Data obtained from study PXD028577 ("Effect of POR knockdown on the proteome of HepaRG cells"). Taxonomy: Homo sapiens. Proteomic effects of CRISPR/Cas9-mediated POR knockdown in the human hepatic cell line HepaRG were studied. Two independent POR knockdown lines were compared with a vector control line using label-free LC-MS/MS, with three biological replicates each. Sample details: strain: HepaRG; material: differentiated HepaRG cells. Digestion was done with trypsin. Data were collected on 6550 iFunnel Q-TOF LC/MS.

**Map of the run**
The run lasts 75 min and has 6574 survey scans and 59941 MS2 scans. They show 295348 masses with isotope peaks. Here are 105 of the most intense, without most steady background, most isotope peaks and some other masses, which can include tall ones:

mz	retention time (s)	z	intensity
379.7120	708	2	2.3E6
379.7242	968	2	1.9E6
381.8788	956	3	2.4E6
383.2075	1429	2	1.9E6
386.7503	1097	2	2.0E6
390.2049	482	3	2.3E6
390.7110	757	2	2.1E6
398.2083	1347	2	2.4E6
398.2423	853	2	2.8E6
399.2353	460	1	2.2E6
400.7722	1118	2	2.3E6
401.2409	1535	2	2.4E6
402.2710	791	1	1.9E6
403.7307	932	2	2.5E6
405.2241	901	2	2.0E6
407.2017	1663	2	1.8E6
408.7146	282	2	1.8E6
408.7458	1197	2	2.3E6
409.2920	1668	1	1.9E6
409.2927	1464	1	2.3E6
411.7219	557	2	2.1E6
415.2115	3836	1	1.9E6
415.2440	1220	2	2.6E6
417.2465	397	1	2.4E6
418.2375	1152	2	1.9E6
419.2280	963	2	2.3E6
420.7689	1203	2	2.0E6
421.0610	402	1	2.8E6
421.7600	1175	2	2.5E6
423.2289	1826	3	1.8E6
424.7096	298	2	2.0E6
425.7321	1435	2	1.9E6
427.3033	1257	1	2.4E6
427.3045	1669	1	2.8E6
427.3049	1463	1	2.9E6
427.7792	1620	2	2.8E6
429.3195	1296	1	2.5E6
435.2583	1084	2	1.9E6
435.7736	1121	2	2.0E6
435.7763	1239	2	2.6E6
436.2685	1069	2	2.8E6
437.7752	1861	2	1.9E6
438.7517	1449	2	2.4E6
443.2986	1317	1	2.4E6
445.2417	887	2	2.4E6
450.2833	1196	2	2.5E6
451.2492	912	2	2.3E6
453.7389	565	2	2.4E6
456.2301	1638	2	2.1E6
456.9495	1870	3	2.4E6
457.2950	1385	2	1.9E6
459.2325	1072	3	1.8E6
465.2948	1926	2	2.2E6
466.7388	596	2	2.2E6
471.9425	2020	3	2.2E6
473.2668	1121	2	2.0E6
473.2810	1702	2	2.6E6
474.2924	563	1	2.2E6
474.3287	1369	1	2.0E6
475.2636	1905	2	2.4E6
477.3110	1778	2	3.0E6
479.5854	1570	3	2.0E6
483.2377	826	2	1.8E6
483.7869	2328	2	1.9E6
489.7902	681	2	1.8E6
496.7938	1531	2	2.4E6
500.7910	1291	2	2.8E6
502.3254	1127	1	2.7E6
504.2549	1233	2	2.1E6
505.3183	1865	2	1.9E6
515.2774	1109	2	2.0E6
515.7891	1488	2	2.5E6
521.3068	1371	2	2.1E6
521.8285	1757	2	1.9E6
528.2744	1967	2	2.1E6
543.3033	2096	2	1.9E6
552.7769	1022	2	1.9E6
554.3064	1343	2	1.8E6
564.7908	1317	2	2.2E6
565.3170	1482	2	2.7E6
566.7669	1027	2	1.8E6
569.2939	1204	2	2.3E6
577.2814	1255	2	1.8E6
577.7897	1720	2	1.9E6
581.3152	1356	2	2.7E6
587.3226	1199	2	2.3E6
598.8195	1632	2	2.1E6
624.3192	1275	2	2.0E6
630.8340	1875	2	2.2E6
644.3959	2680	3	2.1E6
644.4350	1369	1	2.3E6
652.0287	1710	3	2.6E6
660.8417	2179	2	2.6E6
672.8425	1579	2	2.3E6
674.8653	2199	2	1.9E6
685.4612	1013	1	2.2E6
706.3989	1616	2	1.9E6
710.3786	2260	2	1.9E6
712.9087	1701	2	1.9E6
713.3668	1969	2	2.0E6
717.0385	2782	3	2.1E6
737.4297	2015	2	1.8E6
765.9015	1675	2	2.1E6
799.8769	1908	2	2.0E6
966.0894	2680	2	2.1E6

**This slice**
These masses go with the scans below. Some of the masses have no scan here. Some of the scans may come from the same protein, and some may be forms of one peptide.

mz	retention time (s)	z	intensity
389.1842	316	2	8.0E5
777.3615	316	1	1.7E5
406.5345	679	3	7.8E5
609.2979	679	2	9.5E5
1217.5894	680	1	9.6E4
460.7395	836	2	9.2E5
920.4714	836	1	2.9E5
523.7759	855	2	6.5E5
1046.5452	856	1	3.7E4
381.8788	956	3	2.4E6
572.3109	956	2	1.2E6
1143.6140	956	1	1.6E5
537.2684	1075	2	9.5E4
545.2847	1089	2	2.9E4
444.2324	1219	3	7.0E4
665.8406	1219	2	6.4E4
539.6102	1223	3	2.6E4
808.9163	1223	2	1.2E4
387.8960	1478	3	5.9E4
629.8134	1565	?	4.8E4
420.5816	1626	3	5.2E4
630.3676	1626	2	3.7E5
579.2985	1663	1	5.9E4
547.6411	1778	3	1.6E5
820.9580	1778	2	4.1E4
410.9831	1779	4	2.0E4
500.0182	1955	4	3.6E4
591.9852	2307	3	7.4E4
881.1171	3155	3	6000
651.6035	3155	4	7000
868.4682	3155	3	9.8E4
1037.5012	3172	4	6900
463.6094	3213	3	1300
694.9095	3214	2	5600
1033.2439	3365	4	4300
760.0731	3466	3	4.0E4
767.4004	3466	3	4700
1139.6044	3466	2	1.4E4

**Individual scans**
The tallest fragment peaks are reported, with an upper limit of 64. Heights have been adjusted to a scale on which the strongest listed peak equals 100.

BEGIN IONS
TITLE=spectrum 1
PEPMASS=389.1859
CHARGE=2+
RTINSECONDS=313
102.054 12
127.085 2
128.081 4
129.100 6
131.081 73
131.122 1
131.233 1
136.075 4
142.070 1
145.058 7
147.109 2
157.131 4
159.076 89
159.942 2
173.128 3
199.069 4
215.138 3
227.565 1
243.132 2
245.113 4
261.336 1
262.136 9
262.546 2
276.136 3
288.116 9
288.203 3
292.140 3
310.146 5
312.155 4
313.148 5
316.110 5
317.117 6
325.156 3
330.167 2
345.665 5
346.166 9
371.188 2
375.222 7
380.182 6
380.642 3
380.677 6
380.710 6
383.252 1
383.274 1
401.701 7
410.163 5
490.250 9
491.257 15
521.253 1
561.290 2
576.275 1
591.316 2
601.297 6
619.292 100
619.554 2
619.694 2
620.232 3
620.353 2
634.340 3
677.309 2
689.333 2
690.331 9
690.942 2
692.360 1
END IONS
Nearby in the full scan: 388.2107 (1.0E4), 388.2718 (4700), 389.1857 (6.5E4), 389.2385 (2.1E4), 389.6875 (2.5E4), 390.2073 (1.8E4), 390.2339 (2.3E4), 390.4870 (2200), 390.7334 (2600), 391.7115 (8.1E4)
Ranking:
1) SAEDLDK (0.95)
Protein: Glutathione S-transferase A1 (GSTA1, P08263) (or a close relative)
Labelled peaks:
619.292  y5
159.076  b2
131.081  a2
102.054  immonium E
490.250  y4
262.136  y2
690.331  y6
288.116  b3
375.222  y3
380.677  precursor-NH3^2
380.182  precursor-H2O^2
129.100  y1-H2O
316.110  int(AED)
345.665  y6^2
310.146  y5^2
245.113  y2-NH3
147.109  y1

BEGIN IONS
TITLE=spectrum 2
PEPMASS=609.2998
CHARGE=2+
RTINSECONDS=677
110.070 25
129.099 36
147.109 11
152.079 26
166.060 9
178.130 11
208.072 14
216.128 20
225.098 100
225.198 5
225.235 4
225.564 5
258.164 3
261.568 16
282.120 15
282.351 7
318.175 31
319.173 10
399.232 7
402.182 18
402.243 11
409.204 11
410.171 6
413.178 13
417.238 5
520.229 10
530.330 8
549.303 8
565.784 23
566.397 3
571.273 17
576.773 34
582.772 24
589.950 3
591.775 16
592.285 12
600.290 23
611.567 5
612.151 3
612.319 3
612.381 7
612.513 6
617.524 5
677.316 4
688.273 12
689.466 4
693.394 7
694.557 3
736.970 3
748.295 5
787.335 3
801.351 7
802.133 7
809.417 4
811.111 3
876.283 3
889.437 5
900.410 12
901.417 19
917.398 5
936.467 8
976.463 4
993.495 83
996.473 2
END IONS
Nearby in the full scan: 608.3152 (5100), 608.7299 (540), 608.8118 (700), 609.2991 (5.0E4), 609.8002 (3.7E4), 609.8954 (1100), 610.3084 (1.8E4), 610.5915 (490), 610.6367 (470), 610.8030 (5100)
Ranking:
1) SHGQDYLVGNK (0.99)
Protein: Glutathione S-transferase A1 (GSTA1, P08263) (or a close relative)
Labelled peaks:
225.098  b2
993.495  y9
318.175  y3
110.070  immonium H
565.784  y10^2
600.290  precursor-H2O^2
282.120  b3
688.273  b6
900.410  b8
530.330  y5
936.467  y8
399.232  y4-H2O
693.394  y6
801.351  b7
410.171  b4
417.238  y4
976.463  y9-NH3

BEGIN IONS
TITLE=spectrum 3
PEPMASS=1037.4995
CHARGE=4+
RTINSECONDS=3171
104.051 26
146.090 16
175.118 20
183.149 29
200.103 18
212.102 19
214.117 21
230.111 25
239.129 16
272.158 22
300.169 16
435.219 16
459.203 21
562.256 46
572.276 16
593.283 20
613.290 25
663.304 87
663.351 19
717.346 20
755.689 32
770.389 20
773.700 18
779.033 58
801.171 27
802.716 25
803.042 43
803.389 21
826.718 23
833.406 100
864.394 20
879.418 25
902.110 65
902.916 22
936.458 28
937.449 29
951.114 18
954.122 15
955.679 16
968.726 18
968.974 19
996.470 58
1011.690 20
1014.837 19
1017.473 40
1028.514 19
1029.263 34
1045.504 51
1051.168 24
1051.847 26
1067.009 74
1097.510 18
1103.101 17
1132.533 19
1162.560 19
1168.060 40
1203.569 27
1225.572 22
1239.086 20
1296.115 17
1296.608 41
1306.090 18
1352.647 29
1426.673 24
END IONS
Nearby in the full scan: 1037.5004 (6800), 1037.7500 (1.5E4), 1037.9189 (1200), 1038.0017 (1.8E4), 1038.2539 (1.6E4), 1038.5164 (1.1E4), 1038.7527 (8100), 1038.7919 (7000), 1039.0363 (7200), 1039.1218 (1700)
Ranking:
1) C[Carbamidomethyl]PHPLTFDVNNPLHLDYVMAAANLFAQTYGLTGSQDR (0.90)
Protein: Ubiquitin-like modifier-activating enzyme 1 (UBA1, P22314)
Labelled peaks:
833.406  y8
663.304  y6
1067.009  b18^2
902.110  b24^3
996.470  y9
779.033  b20^3
562.256  y5
1296.608  y12
1168.060  b20^2
1017.473  b17^2
1352.647  b24^2
1203.569  b21^2
104.051  immonium M
802.716  b21^3
230.111  int(QT)
613.290  y11^2
1051.168  b28^3
1225.572  y11
272.158  int(GLT)
214.117  int(VN)
864.394  b23^3
175.118  y1
1239.086  b22^2
1132.533  b19^2
212.102  int(NP)
200.103  int(AQ)
951.114  b25^3
1097.510  y10
1296.115  b23^2
435.219  int(TYGL)

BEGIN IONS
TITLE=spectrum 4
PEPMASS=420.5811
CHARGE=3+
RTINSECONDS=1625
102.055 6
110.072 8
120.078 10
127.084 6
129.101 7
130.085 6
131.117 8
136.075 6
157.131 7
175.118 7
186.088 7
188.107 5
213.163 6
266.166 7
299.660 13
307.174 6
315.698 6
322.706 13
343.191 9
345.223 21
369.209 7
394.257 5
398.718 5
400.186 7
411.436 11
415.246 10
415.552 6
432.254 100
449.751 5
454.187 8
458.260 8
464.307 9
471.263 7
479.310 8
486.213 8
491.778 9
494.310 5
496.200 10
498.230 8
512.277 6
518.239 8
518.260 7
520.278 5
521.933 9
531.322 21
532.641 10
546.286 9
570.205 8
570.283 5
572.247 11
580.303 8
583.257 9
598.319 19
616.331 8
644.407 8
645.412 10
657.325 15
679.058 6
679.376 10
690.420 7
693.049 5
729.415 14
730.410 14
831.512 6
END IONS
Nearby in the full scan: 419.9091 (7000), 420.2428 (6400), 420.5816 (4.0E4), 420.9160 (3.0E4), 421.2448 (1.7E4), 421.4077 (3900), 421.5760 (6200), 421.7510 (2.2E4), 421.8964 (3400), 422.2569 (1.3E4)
Ranking:
1) LQTSSVLVSGLR (0.90)
Protein: Ubiquitin-like modifier-activating enzyme 1 (UBA1, P22314)
Labelled peaks:
432.254  y4
531.322  y5
345.223  y3
598.319  b6-H2O
729.415  b7
322.706  y6^2
616.331  b6
644.407  y6
266.166  y5^2
175.118  y1

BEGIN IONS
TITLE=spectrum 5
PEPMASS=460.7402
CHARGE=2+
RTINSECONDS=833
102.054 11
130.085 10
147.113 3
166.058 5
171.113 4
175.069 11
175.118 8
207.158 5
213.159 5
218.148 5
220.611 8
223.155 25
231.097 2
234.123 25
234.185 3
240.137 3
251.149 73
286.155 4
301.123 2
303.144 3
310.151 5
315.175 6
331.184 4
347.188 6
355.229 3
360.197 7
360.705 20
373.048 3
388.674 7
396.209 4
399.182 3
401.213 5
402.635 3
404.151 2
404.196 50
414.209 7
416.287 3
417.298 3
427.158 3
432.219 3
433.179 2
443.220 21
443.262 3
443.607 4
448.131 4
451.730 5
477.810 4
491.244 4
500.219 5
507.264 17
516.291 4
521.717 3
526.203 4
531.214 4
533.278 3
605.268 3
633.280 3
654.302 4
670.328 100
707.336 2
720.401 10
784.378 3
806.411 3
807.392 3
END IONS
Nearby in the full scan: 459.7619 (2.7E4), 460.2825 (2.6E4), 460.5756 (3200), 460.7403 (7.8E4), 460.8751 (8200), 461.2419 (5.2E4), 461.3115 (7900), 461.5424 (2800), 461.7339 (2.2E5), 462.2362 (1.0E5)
Ranking:
1) LHYFNAR (0.98)
Protein: Glutathione S-transferase A1 (GSTA1, P08263)
Labelled peaks:
670.328  y5
251.149  b2
404.196  y6^2
223.155  a2
507.264  y4
175.118  y1
360.197  y3
414.209  b3
451.730  precursor-H2O^2
807.392  y6

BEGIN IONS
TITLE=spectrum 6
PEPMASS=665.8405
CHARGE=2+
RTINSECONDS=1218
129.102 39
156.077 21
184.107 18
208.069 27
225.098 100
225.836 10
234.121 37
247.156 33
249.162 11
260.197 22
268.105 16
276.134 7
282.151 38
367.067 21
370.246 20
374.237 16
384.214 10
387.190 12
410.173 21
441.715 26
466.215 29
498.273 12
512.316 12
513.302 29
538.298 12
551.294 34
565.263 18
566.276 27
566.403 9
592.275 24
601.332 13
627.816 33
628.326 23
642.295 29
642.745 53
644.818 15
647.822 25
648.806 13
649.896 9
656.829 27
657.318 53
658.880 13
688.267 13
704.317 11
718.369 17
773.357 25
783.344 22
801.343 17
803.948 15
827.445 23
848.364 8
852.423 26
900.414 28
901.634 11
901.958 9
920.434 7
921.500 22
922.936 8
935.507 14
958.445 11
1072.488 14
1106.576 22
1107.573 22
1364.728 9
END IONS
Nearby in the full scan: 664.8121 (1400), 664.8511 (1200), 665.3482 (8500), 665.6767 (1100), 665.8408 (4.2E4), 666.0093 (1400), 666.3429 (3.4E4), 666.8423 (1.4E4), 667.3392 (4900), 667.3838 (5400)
Against scan 2, this peptide measures about 113.08 Da heavier. The peaks in common include scan 2's b2, b4, b6, b7 and b8. Shifted by that mass: scan 2's y9 to 1106.576 (y10 here).
Ranking:
1) SHGQDYLVGNKL (0.99)
Protein: Glutathione S-transferase A1 (GSTA1, P08263) (or a close relative)
Labelled peaks:
225.098  b2
657.318  precursor-NH3^2
513.302  y5-NH3
900.414  b8
656.829  precursor-H2O^2
441.715  b8-H2O^2
773.357  a7
1107.573  y10 13C
921.500  y8
260.197  y2
783.344  b7-H2O
1106.576  y10
410.173  b4
801.343  b7
374.237  y3
688.267  b6

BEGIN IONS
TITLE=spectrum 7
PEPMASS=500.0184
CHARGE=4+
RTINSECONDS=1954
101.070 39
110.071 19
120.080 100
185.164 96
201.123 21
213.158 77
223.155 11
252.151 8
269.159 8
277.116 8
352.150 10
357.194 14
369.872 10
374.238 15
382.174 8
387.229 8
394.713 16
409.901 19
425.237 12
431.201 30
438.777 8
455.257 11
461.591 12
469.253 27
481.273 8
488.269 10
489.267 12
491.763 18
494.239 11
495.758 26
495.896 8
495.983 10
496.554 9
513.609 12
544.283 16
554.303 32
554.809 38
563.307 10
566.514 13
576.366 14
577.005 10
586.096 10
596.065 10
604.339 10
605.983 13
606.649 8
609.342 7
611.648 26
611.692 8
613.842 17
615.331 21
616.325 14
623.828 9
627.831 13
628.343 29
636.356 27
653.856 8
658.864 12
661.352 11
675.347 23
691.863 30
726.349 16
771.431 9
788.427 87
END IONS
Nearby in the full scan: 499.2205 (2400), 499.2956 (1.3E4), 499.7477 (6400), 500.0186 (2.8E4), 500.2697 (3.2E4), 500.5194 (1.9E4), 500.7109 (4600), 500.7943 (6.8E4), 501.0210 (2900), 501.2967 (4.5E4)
Ranking:
1) FSRPAQLHIGFQALHQF (0.80)
Protein: Ubiquitin-like modifier-activating enzyme 1 (UBA1, P22314), if the peptide is right
Labelled peaks:
120.080  immonium F
101.070  immonium Q
554.809  b10^2 13C
554.303  b10^2
691.863  b12^2
431.201  y3
469.253  b8^2
495.758  precursor-NH3^4
615.331  y5
110.071  immonium H
726.349  y6-NH3
544.283  y4
627.831  b11^2
461.591  b12^3
369.872  b10^3
488.269  b4
277.116  y2-NH3

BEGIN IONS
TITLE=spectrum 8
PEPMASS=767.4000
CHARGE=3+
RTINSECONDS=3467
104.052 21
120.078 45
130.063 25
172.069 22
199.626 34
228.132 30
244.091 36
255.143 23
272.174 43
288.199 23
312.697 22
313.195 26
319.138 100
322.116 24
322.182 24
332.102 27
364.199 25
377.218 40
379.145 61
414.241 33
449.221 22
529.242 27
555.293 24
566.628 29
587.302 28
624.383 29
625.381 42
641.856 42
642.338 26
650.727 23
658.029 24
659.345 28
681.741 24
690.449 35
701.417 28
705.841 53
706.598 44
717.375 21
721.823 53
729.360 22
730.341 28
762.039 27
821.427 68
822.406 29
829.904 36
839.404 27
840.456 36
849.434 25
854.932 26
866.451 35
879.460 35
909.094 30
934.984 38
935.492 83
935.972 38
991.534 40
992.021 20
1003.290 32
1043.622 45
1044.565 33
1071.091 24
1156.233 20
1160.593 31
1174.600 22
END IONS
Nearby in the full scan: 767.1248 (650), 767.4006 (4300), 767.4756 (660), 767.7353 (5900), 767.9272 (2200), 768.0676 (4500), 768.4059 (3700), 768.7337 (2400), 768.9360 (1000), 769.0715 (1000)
Ranking: none found

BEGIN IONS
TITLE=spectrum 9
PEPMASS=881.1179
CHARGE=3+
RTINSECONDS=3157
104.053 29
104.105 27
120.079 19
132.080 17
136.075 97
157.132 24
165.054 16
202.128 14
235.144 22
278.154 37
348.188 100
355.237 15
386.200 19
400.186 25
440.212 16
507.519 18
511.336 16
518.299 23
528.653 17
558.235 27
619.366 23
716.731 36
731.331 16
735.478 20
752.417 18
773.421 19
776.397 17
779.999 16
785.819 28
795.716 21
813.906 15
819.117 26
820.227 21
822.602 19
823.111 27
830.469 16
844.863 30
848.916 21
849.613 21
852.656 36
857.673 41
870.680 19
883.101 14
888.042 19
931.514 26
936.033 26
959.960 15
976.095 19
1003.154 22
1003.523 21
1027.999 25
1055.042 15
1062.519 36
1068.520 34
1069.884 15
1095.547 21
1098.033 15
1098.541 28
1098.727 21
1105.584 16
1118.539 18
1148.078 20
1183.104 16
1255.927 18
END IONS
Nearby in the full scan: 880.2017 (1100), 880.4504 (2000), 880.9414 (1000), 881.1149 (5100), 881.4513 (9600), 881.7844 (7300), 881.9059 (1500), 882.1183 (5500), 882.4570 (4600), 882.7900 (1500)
Ranking: unknown

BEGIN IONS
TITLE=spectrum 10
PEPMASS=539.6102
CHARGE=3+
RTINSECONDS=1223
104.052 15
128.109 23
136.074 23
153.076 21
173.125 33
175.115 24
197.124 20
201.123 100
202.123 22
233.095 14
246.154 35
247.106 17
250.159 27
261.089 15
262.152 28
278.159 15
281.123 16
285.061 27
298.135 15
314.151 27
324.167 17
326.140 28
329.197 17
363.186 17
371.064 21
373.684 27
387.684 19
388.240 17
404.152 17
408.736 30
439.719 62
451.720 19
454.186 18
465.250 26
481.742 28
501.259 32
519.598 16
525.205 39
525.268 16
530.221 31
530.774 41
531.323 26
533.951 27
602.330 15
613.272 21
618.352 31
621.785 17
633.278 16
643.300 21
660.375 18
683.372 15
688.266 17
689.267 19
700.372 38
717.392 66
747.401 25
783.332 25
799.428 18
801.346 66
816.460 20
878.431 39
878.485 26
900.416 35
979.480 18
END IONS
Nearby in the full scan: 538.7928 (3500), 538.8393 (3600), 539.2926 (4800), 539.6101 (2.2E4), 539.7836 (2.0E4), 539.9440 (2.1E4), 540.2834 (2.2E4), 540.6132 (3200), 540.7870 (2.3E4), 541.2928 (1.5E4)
Compared with scan 6, the neutral mass is about 286.14 Da heavier. Shared peaks include scan 6's b6, b7 and b8. Moved by the same mass: scan 6's y3 to 660.375 (y5 here).
Ranking:
1) SHGQDYLVGNK[Carbamyl]LSR (0.90)
Protein: Glutathione S-transferase A1 (GSTA1, P08263) (or a close relative)
Labelled peaks:
717.392  y6
801.346  b7
525.205  b5
700.372  y6-NH3
900.416  b8
408.736  y7^2
262.152  y2
783.332  b7-H2O
175.115  y1
136.074  immonium Y
613.272  b11-NH3^2
816.460  y7
660.375  y5
799.428  y7-NH3
621.785  b11^2
688.266  b6

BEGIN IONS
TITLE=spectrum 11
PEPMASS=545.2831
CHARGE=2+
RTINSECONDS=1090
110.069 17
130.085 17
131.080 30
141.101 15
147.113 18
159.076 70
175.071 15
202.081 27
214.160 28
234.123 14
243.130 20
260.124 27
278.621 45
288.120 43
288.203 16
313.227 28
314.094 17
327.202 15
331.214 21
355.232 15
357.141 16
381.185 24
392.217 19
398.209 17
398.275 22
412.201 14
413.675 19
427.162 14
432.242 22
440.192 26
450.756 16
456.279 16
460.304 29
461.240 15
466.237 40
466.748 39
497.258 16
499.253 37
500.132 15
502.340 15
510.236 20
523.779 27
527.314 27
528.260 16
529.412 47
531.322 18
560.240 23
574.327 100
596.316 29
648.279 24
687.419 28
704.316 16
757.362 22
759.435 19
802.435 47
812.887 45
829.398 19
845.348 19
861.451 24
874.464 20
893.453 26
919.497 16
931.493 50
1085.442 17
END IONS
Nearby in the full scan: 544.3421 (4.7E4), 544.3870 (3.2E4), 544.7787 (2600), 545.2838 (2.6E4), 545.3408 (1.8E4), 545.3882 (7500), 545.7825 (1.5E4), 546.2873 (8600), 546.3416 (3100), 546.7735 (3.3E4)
Compared with scan 1, the neutral mass is about 312.19 Da heavier. Recurring here: that scan's b2 and b3. Shifted by that mass, divided by the ion's charge: scan 1's y2 to 574.327 (y4 here), y3 to 687.419 (y5 here), y4 to 802.435 (y6 here), y5 to 931.493 (y7 here), y5^2 to 466.237 (y7^2 here).
Ranking:
1) SAEDLDK[Carbamyl]LR (0.90)
Protein: Glutathione S-transferase A1 (GSTA1, P08263) (or a close relative)
Labelled peaks:
574.327  y4
159.076  b2
931.493  y7
802.435  y6
288.120  b3
466.237  y7^2
131.080  a2
687.419  y5
260.124  a3
288.203  y2

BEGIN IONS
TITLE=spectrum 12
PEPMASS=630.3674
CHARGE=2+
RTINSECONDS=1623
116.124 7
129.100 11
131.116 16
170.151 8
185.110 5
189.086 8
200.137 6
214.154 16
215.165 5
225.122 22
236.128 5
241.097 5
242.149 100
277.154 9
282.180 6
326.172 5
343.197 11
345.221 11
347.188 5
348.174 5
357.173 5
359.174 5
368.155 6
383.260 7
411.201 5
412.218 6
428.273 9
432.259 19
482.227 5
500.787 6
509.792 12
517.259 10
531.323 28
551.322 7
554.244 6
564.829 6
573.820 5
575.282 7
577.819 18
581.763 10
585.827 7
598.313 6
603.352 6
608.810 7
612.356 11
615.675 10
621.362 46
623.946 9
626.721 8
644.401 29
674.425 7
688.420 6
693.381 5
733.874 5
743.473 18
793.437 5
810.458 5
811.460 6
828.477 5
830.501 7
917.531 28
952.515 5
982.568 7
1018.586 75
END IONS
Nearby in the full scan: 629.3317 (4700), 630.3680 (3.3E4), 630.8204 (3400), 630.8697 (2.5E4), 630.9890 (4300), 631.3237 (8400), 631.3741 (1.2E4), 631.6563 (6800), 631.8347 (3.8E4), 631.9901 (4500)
The same neutral mass as scan 4, in a different charge state and at about the same time. Shared peaks include scan 4's y3, y4, y5 and y6.
Ranking:
1) LQTSSVLVSGLR (0.99)
Protein: Ubiquitin-like modifier-activating enzyme 1 (UBA1, P22314)
Labelled peaks:
242.149  b2
1018.586  y10
621.362  precursor-H2O^2
644.401  y6
917.531  y9
531.323  y5
225.122  b2-NH3
432.259  y4
743.473  y7
214.154  a2
509.792  y10^2
343.197  b3
345.221  y3
517.259  b5
189.086  int(TS)
830.501  y8
598.313  b6-H2O
500.787  y10-H2O^2
412.218  b4-H2O
564.829  y11-H2O^2
811.460  b8-NH3
326.172  b3-NH3
828.477  b8
810.458  b8-H2O
573.820  y11^2

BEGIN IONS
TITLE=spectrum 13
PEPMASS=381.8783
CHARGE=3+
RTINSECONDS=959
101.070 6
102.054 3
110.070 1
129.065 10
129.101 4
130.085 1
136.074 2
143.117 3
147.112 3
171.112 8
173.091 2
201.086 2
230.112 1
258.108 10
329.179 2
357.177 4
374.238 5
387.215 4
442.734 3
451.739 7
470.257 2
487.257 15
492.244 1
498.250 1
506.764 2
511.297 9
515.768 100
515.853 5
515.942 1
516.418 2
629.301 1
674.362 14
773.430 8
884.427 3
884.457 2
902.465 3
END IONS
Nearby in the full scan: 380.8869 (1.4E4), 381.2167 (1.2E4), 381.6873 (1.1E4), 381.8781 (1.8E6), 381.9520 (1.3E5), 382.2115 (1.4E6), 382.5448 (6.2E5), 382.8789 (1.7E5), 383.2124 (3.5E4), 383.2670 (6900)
Ranking:
1) IGAEVYHNLK (0.99)
Protein: Alpha-enolase (ENO1, P06733)
Labelled peaks:
515.768  y9^2
487.257  y8^2
674.362  y5
129.065  int(GA)
258.108  int(GAE)
511.297  y4
773.430  y6
171.112  b2
451.739  y7^2
101.070  int(GA-CO)
374.238  y3
129.101  y1-H2O
357.177  int(GAEV)
387.215  y6^2
442.734  y7-H2O^2
147.112  y1
143.117  a2
102.054  immonium E
902.465  y7
884.427  b8
136.074  immonium Y
201.086  int(AE)
506.764  y9-H2O^2
470.257  b5
884.457  y7-H2O
173.091  int(AE-CO)
130.085  y1-NH3
110.070  immonium H

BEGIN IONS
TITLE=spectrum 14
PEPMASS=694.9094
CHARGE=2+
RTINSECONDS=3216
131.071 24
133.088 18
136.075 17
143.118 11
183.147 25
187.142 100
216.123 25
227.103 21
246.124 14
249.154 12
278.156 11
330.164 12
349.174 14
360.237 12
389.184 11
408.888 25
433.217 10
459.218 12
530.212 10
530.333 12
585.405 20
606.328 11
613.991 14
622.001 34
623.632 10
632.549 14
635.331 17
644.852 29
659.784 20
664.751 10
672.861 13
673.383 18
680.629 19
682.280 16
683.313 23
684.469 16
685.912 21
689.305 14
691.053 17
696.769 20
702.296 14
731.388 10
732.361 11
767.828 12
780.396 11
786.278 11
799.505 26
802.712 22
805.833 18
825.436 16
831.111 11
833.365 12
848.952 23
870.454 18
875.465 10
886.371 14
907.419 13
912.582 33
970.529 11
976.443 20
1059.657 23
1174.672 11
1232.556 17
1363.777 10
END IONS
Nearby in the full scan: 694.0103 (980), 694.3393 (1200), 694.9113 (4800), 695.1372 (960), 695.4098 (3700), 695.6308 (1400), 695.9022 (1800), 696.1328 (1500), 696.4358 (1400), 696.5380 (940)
Ranking:
1) TLDFIDVLLLAR (0.99)
Protein: Ultra-long-chain fatty acid omega-hydroxylase (CYP4F22, Q6NT55)
Labelled peaks:
187.142  a2
912.582  y8
799.505  y7
1059.657  y9
685.912  precursor-H2O^2
585.405  y5
684.469  y6
530.333  y9^2
330.164  b3
459.218  b4-H2O
1174.672  y10

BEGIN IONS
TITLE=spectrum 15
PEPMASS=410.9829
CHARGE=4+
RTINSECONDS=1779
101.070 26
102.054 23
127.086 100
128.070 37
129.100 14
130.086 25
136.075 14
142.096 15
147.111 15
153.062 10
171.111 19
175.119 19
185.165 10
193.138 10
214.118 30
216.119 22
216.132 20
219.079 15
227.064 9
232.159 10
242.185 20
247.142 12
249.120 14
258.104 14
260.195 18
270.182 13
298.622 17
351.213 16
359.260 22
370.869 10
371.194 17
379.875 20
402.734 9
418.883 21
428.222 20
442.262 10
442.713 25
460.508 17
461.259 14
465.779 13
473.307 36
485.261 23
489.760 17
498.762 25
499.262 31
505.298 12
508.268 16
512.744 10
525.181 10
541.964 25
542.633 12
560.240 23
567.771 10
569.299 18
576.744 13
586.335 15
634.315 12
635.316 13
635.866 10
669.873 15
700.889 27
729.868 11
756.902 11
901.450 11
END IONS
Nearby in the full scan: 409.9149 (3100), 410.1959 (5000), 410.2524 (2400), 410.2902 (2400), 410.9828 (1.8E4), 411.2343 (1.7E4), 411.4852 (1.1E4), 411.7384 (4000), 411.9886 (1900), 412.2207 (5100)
Against scan 13, this peptide measures about 497.29 Da heavier. The peaks in common include scan 13's b2 and y1. Shifted by that mass, divided by the ion's charge: that scan's y6^2 to 635.866 (y10^2 here).
Ranking:
1) IGAEVYHNLK[Carbamyl]NVIK (0.90)
Protein: Alpha-enolase (ENO1, P06733)
Labelled peaks:
473.307  y4
499.262  b9^2
130.086  y1-NH3
442.713  b8^2
102.054  immonium E
359.260  y3
242.185  y2-H2O
428.222  b11^3
171.111  b2
260.195  y2
371.194  b4
586.335  y9^2
147.111  y1
136.075  immonium Y
635.866  y10^2

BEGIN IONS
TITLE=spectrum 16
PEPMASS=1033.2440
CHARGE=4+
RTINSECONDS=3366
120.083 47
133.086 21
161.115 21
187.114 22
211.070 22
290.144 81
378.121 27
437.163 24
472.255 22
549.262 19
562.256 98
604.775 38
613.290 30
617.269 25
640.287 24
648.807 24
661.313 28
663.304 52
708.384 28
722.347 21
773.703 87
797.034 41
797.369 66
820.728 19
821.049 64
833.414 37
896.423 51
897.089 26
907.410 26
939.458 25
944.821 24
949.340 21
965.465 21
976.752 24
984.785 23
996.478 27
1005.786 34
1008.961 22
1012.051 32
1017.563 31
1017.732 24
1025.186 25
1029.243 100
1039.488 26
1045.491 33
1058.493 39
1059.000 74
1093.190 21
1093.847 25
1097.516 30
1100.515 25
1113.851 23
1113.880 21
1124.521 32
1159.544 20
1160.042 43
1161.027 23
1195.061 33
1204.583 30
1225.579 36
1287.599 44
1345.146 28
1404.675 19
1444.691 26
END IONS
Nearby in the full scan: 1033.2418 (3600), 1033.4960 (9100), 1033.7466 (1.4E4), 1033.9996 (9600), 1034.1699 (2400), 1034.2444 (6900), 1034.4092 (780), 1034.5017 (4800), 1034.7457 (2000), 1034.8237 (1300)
Ranking:
1) C[Pyro-carbamidomethyl]PHPLTFDVNNPLHLDYVMAAANLFAQTYGLTGSQDR (0.35)
Protein: Ubiquitin-like modifier-activating enzyme 1 (UBA1, P22314), if the peptide is right
Labelled peaks:
562.256  y5
290.144  y2
1059.000  b18^2 13C
797.369  b21^3 13C
663.304  y6
896.423  b24^3
120.083  immonium F
1287.599  b23^2
1160.042  b20^2 13C
797.034  b21^3
1058.493  b18^2
604.775  y11-NH3^2
833.414  y8
1225.579  y11
1195.061  b21^2
1045.491  b28^3
613.290  y11^2
1097.516  y10
378.121  b3
996.478  y9
1444.691  b26-NH3^2
648.807  y12^2
640.287  y12-NH3^2
1008.961  b17^2
722.347  y13^2
1159.544  b20^2
820.728  b22^3
549.262  y10^2

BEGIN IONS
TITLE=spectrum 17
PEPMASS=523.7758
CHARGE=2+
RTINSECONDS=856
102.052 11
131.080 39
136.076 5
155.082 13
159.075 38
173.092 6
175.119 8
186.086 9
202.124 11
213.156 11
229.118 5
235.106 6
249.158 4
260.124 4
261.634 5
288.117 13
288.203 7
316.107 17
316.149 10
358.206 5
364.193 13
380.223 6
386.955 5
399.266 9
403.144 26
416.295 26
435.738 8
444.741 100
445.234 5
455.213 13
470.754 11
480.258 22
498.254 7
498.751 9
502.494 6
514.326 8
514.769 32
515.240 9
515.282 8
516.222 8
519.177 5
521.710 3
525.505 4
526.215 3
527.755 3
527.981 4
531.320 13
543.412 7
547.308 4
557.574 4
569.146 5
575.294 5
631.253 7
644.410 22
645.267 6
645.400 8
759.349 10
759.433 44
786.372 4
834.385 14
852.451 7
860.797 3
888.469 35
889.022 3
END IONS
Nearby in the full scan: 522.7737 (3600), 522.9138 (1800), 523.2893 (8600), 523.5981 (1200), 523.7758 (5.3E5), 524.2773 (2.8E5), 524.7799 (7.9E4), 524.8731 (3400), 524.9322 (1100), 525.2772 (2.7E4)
Against scan 11, the neutral mass is about 43.01 Da lighter. Recurring here: that scan's b2, b3 and y2. Shifted by that mass, divided by the ion's charge: that scan's y4 to 531.320, y5 to 644.410, y6 to 759.433, y7 to 888.469, y7^2 to 444.741.
Ranking:
1) SAEDLDKLR (0.99)
Protein: Glutathione S-transferase A1 (GSTA1, P08263) (or a close relative)
Labelled peaks:
444.741  y7^2
759.433  y6
131.080  a2
159.075  b2
888.469  y7
514.769  precursor-H2O^2
416.295  y3
403.144  b4
644.410  y5
480.258  y8^2
288.117  b3
531.320  y4
759.349  b7
399.266  y3-NH3
175.119  y1
435.738  y7-H2O^2
516.222  b5
631.253  b6
288.203  y2
380.223  y6^2
229.118  int(DL)
260.124  a3

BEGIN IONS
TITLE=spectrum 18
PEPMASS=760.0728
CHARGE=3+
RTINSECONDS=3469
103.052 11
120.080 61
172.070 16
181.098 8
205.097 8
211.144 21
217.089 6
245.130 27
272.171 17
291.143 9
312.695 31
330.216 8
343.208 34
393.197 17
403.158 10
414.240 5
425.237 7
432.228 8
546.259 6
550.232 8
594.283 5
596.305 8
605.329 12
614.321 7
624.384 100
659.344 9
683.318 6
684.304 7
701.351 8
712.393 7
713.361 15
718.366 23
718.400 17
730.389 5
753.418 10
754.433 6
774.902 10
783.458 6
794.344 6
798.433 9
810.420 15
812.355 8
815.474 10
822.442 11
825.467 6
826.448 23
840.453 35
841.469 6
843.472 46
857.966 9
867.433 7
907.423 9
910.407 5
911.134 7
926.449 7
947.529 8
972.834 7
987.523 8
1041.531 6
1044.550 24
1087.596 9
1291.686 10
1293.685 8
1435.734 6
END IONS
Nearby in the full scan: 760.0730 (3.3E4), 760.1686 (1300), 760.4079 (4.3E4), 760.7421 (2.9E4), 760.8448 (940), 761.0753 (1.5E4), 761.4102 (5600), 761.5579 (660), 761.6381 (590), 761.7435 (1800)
Ranking:
1) NGFLNLALPFFGFSEPLAAPR (0.99)
Protein: Ubiquitin-like modifier-activating enzyme 1 (UBA1, P22314)
Labelled peaks:
624.384  y6
120.080  immonium F
843.472  b8
840.453  y8
343.208  y3
312.695  y6^2
245.130  int(PF)
1044.550  y10
718.366  y13^2
826.448  b8-NH3
211.144  int(LP)
272.171  y2
172.070  b2
810.420  y15^2
713.361  b7-NH3
822.442  y8-H2O
753.418  y7
1291.686  b12
815.474  a8
774.902  y14^2
291.143  a3
1087.596  b10
659.344  b6
857.966  y16-H2O^2
596.305  y11^2
205.097  int(GF)
987.523  y9
432.228  b4
825.467  b8-H2O
546.259  b5
1435.734  y13
683.318  int(PFFGFS)
730.389  b7
414.240  y4

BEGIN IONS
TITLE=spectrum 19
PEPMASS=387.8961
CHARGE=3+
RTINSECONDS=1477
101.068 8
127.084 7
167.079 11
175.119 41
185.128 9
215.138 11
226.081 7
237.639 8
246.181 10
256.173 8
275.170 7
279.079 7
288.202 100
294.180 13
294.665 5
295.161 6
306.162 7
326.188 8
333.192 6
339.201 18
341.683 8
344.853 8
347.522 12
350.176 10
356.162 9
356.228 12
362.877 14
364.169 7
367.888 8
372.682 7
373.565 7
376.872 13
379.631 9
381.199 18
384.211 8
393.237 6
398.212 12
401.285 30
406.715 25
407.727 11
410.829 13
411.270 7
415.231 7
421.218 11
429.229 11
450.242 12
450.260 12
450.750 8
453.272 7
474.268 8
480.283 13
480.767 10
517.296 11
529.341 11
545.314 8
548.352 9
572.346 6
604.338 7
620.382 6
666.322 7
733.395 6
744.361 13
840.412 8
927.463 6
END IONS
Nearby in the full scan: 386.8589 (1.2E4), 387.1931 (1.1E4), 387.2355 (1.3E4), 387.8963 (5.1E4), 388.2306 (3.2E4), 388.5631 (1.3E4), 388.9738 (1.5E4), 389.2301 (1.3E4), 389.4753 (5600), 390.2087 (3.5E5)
Ranking:
1) LAK[Carbamyl]YNQLLR (0.60)
2) [Carbamyl]-LAKYNQLLR (0.25)
The fragments leave the site open.
Protein: Alpha-enolase (ENO1, P06733)
Labelled peaks for the leading candidate:
288.202  y2
175.119  y1
401.285  y3
381.199  b6^2
339.201  b3-NH3
744.361  b6-NH3
356.228  b3
429.229  b7-NH3^2
529.341  y4
480.767  y7-NH3^2
185.128  b2
372.682  b6-NH3^2

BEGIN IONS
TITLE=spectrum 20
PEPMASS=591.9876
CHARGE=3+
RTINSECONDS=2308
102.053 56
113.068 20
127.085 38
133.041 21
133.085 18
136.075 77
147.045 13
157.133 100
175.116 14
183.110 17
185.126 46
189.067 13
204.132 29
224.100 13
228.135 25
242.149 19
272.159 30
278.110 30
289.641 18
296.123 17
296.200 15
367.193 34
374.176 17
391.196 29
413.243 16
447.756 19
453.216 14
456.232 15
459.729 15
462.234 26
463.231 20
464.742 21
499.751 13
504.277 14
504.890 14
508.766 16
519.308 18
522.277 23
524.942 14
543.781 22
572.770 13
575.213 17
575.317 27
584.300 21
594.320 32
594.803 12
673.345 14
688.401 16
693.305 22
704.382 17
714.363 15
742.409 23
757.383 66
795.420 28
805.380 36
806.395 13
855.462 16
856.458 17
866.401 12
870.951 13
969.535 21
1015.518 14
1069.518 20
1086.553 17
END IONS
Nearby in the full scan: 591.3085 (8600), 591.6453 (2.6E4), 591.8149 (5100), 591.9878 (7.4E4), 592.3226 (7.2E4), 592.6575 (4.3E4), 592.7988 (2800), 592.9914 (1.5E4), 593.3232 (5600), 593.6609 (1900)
Ranking:
1) AILNYIASK[Carbamyl]YNLYGK (0.90)
Protein: Glutathione S-transferase A1 (GSTA1, P08263) (or a close relative)
Labelled peaks:
157.133  a2
136.075  immonium Y
757.383  y6
185.126  b2
367.193  y3
594.320  y5
272.159  int(IAS)
391.196  int(LNY)
204.132  y2
795.420  y13^2
575.317  b5
462.234  int(NYIA)
228.135  int(LN)
742.409  b7-NH3
543.781  y9^2
464.742  y7^2
1069.518  y9-NH3
704.382  b12^2
1086.553  y9
688.401  b6
456.232  y7-NH3^2
673.345  y11-NH3^2
504.277  int(ILNY)
1015.518  y8
499.751  y8-NH3^2

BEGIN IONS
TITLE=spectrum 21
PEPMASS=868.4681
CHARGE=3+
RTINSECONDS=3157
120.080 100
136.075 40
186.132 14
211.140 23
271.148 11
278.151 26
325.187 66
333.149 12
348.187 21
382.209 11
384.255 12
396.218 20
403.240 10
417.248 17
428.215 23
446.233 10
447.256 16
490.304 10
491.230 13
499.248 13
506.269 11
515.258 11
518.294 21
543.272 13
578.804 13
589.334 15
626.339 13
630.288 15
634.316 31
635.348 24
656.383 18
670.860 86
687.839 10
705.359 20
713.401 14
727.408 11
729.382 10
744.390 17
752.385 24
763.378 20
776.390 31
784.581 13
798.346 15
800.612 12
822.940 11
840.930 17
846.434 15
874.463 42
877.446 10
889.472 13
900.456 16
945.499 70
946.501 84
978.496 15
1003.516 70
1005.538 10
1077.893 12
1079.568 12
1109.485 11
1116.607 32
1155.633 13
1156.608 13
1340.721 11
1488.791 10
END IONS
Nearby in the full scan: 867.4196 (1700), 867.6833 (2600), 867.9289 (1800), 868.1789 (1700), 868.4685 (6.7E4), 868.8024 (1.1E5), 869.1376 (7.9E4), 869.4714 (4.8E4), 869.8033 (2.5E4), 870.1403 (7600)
Ranking:
1) LAYVAAGDLAPINAFIGGLAAQEVMK (0.99)
Protein: Ubiquitin-like modifier-activating enzyme 1 (UBA1, P22314)
Labelled peaks:
120.080  immonium F
946.501  y9
945.499  b10
1003.516  y10
325.187  int(PIN)
874.463  b9
136.075  immonium Y
1116.607  y11
634.316  y5
776.390  y7
278.151  y2
428.215  int(AQEV)
348.187  b3
518.294  b5
705.359  y6
447.256  b4
589.334  b6
1155.633  b12
889.472  y8
506.269  y4
1340.721  b14
446.233  int(INAF)

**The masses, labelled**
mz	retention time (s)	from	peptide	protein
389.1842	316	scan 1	SAEDLDK	GSTA1 (or a close relative)
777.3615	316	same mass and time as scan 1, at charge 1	SAEDLDK	GSTA1 (or a close relative)
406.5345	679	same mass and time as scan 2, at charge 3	SHGQDYLVGNK	GSTA1 (or a close relative)
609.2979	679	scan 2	SHGQDYLVGNK	GSTA1 (or a close relative)
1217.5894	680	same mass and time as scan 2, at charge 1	SHGQDYLVGNK	GSTA1 (or a close relative)
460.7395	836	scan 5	LHYFNAR	GSTA1
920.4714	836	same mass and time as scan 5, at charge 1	LHYFNAR	GSTA1
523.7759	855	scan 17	SAEDLDKLR	GSTA1 (or a close relative)
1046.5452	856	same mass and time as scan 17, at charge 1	SAEDLDKLR	GSTA1 (or a close relative)
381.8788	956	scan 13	IGAEVYHNLK	ENO1
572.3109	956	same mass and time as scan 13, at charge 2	IGAEVYHNLK	ENO1
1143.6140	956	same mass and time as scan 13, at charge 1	IGAEVYHNLK	ENO1
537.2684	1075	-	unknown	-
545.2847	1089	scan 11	SAEDLDK[Carbamyl]LR	GSTA1 (or a close relative)
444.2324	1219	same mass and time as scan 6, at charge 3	SHGQDYLVGNKL	GSTA1 (or a close relative)
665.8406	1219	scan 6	SHGQDYLVGNKL	GSTA1 (or a close relative)
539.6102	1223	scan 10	SHGQDYLVGNK[Carbamyl]LSR	GSTA1 (or a close relative)
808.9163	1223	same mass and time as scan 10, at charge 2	SHGQDYLVGNK[Carbamyl]LSR	GSTA1 (or a close relative)
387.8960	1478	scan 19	LAK[Carbamyl]YNQLLR (site uncertain)	ENO1
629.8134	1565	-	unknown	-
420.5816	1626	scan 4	LQTSSVLVSGLR	UBA1
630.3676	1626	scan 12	LQTSSVLVSGLR	UBA1
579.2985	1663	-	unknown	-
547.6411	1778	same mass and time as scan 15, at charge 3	IGAEVYHNLK[Carbamyl]NVIK	ENO1
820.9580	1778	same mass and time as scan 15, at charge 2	IGAEVYHNLK[Carbamyl]NVIK	ENO1
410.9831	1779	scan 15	IGAEVYHNLK[Carbamyl]NVIK	ENO1
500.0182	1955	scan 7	FSRPAQLHIGFQALHQF (uncertain)	UBA1, if the peptide is right
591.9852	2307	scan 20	AILNYIASK[Carbamyl]YNLYGK	GSTA1 (or a close relative)
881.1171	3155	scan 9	unknown	-
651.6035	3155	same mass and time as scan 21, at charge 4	LAYVAAGDLAPINAFIGGLAAQEVMK	UBA1
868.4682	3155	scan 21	LAYVAAGDLAPINAFIGGLAAQEVMK	UBA1
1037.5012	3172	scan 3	C[Carbamidomethyl]PHPLTFDVNNPLHLDYVMAAANLFAQTYGLTGSQDR	UBA1
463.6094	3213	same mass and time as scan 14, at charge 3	TLDFIDVLLLAR	CYP4F22
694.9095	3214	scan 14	TLDFIDVLLLAR	CYP4F22
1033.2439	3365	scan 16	C[Pyro-carbamidomethyl]PHPLTFDVNNPLHLDYVMAAANLFAQTYGLTGSQDR (only a guess)	UBA1, if the peptide is right
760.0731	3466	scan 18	NGFLNLALPFFGFSEPLAAPR	UBA1
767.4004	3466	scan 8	unknown	-
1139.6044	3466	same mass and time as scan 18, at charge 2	NGFLNLALPFFGFSEPLAAPR	UBA1

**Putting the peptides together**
- Scans 1, 2, 5, 6, 10, 11, 17 and 20: 7 peptides of Glutathione S-transferase A1 (GSTA1, P08263). These scans cover residues 7-13, 37-45, 70-84 and 142-155 of its 222 residues. 6 of the peptides could also come from a close relative.
- Scans 3, 4, 12, 18 and 21: 4 peptides of Ubiquitin-like modifier-activating enzyme 1 (UBA1, P22314). These scans cover residues 70-81, 386-411, 748-784 and 924-944 of its 1058 residues. Scans 7 and 16 may belong here too.
- Scans 13, 15 and 19: 3 peptides of Alpha-enolase (ENO1, P06733). These scans cover residues 184-197 and 404-412 of its 434 residues.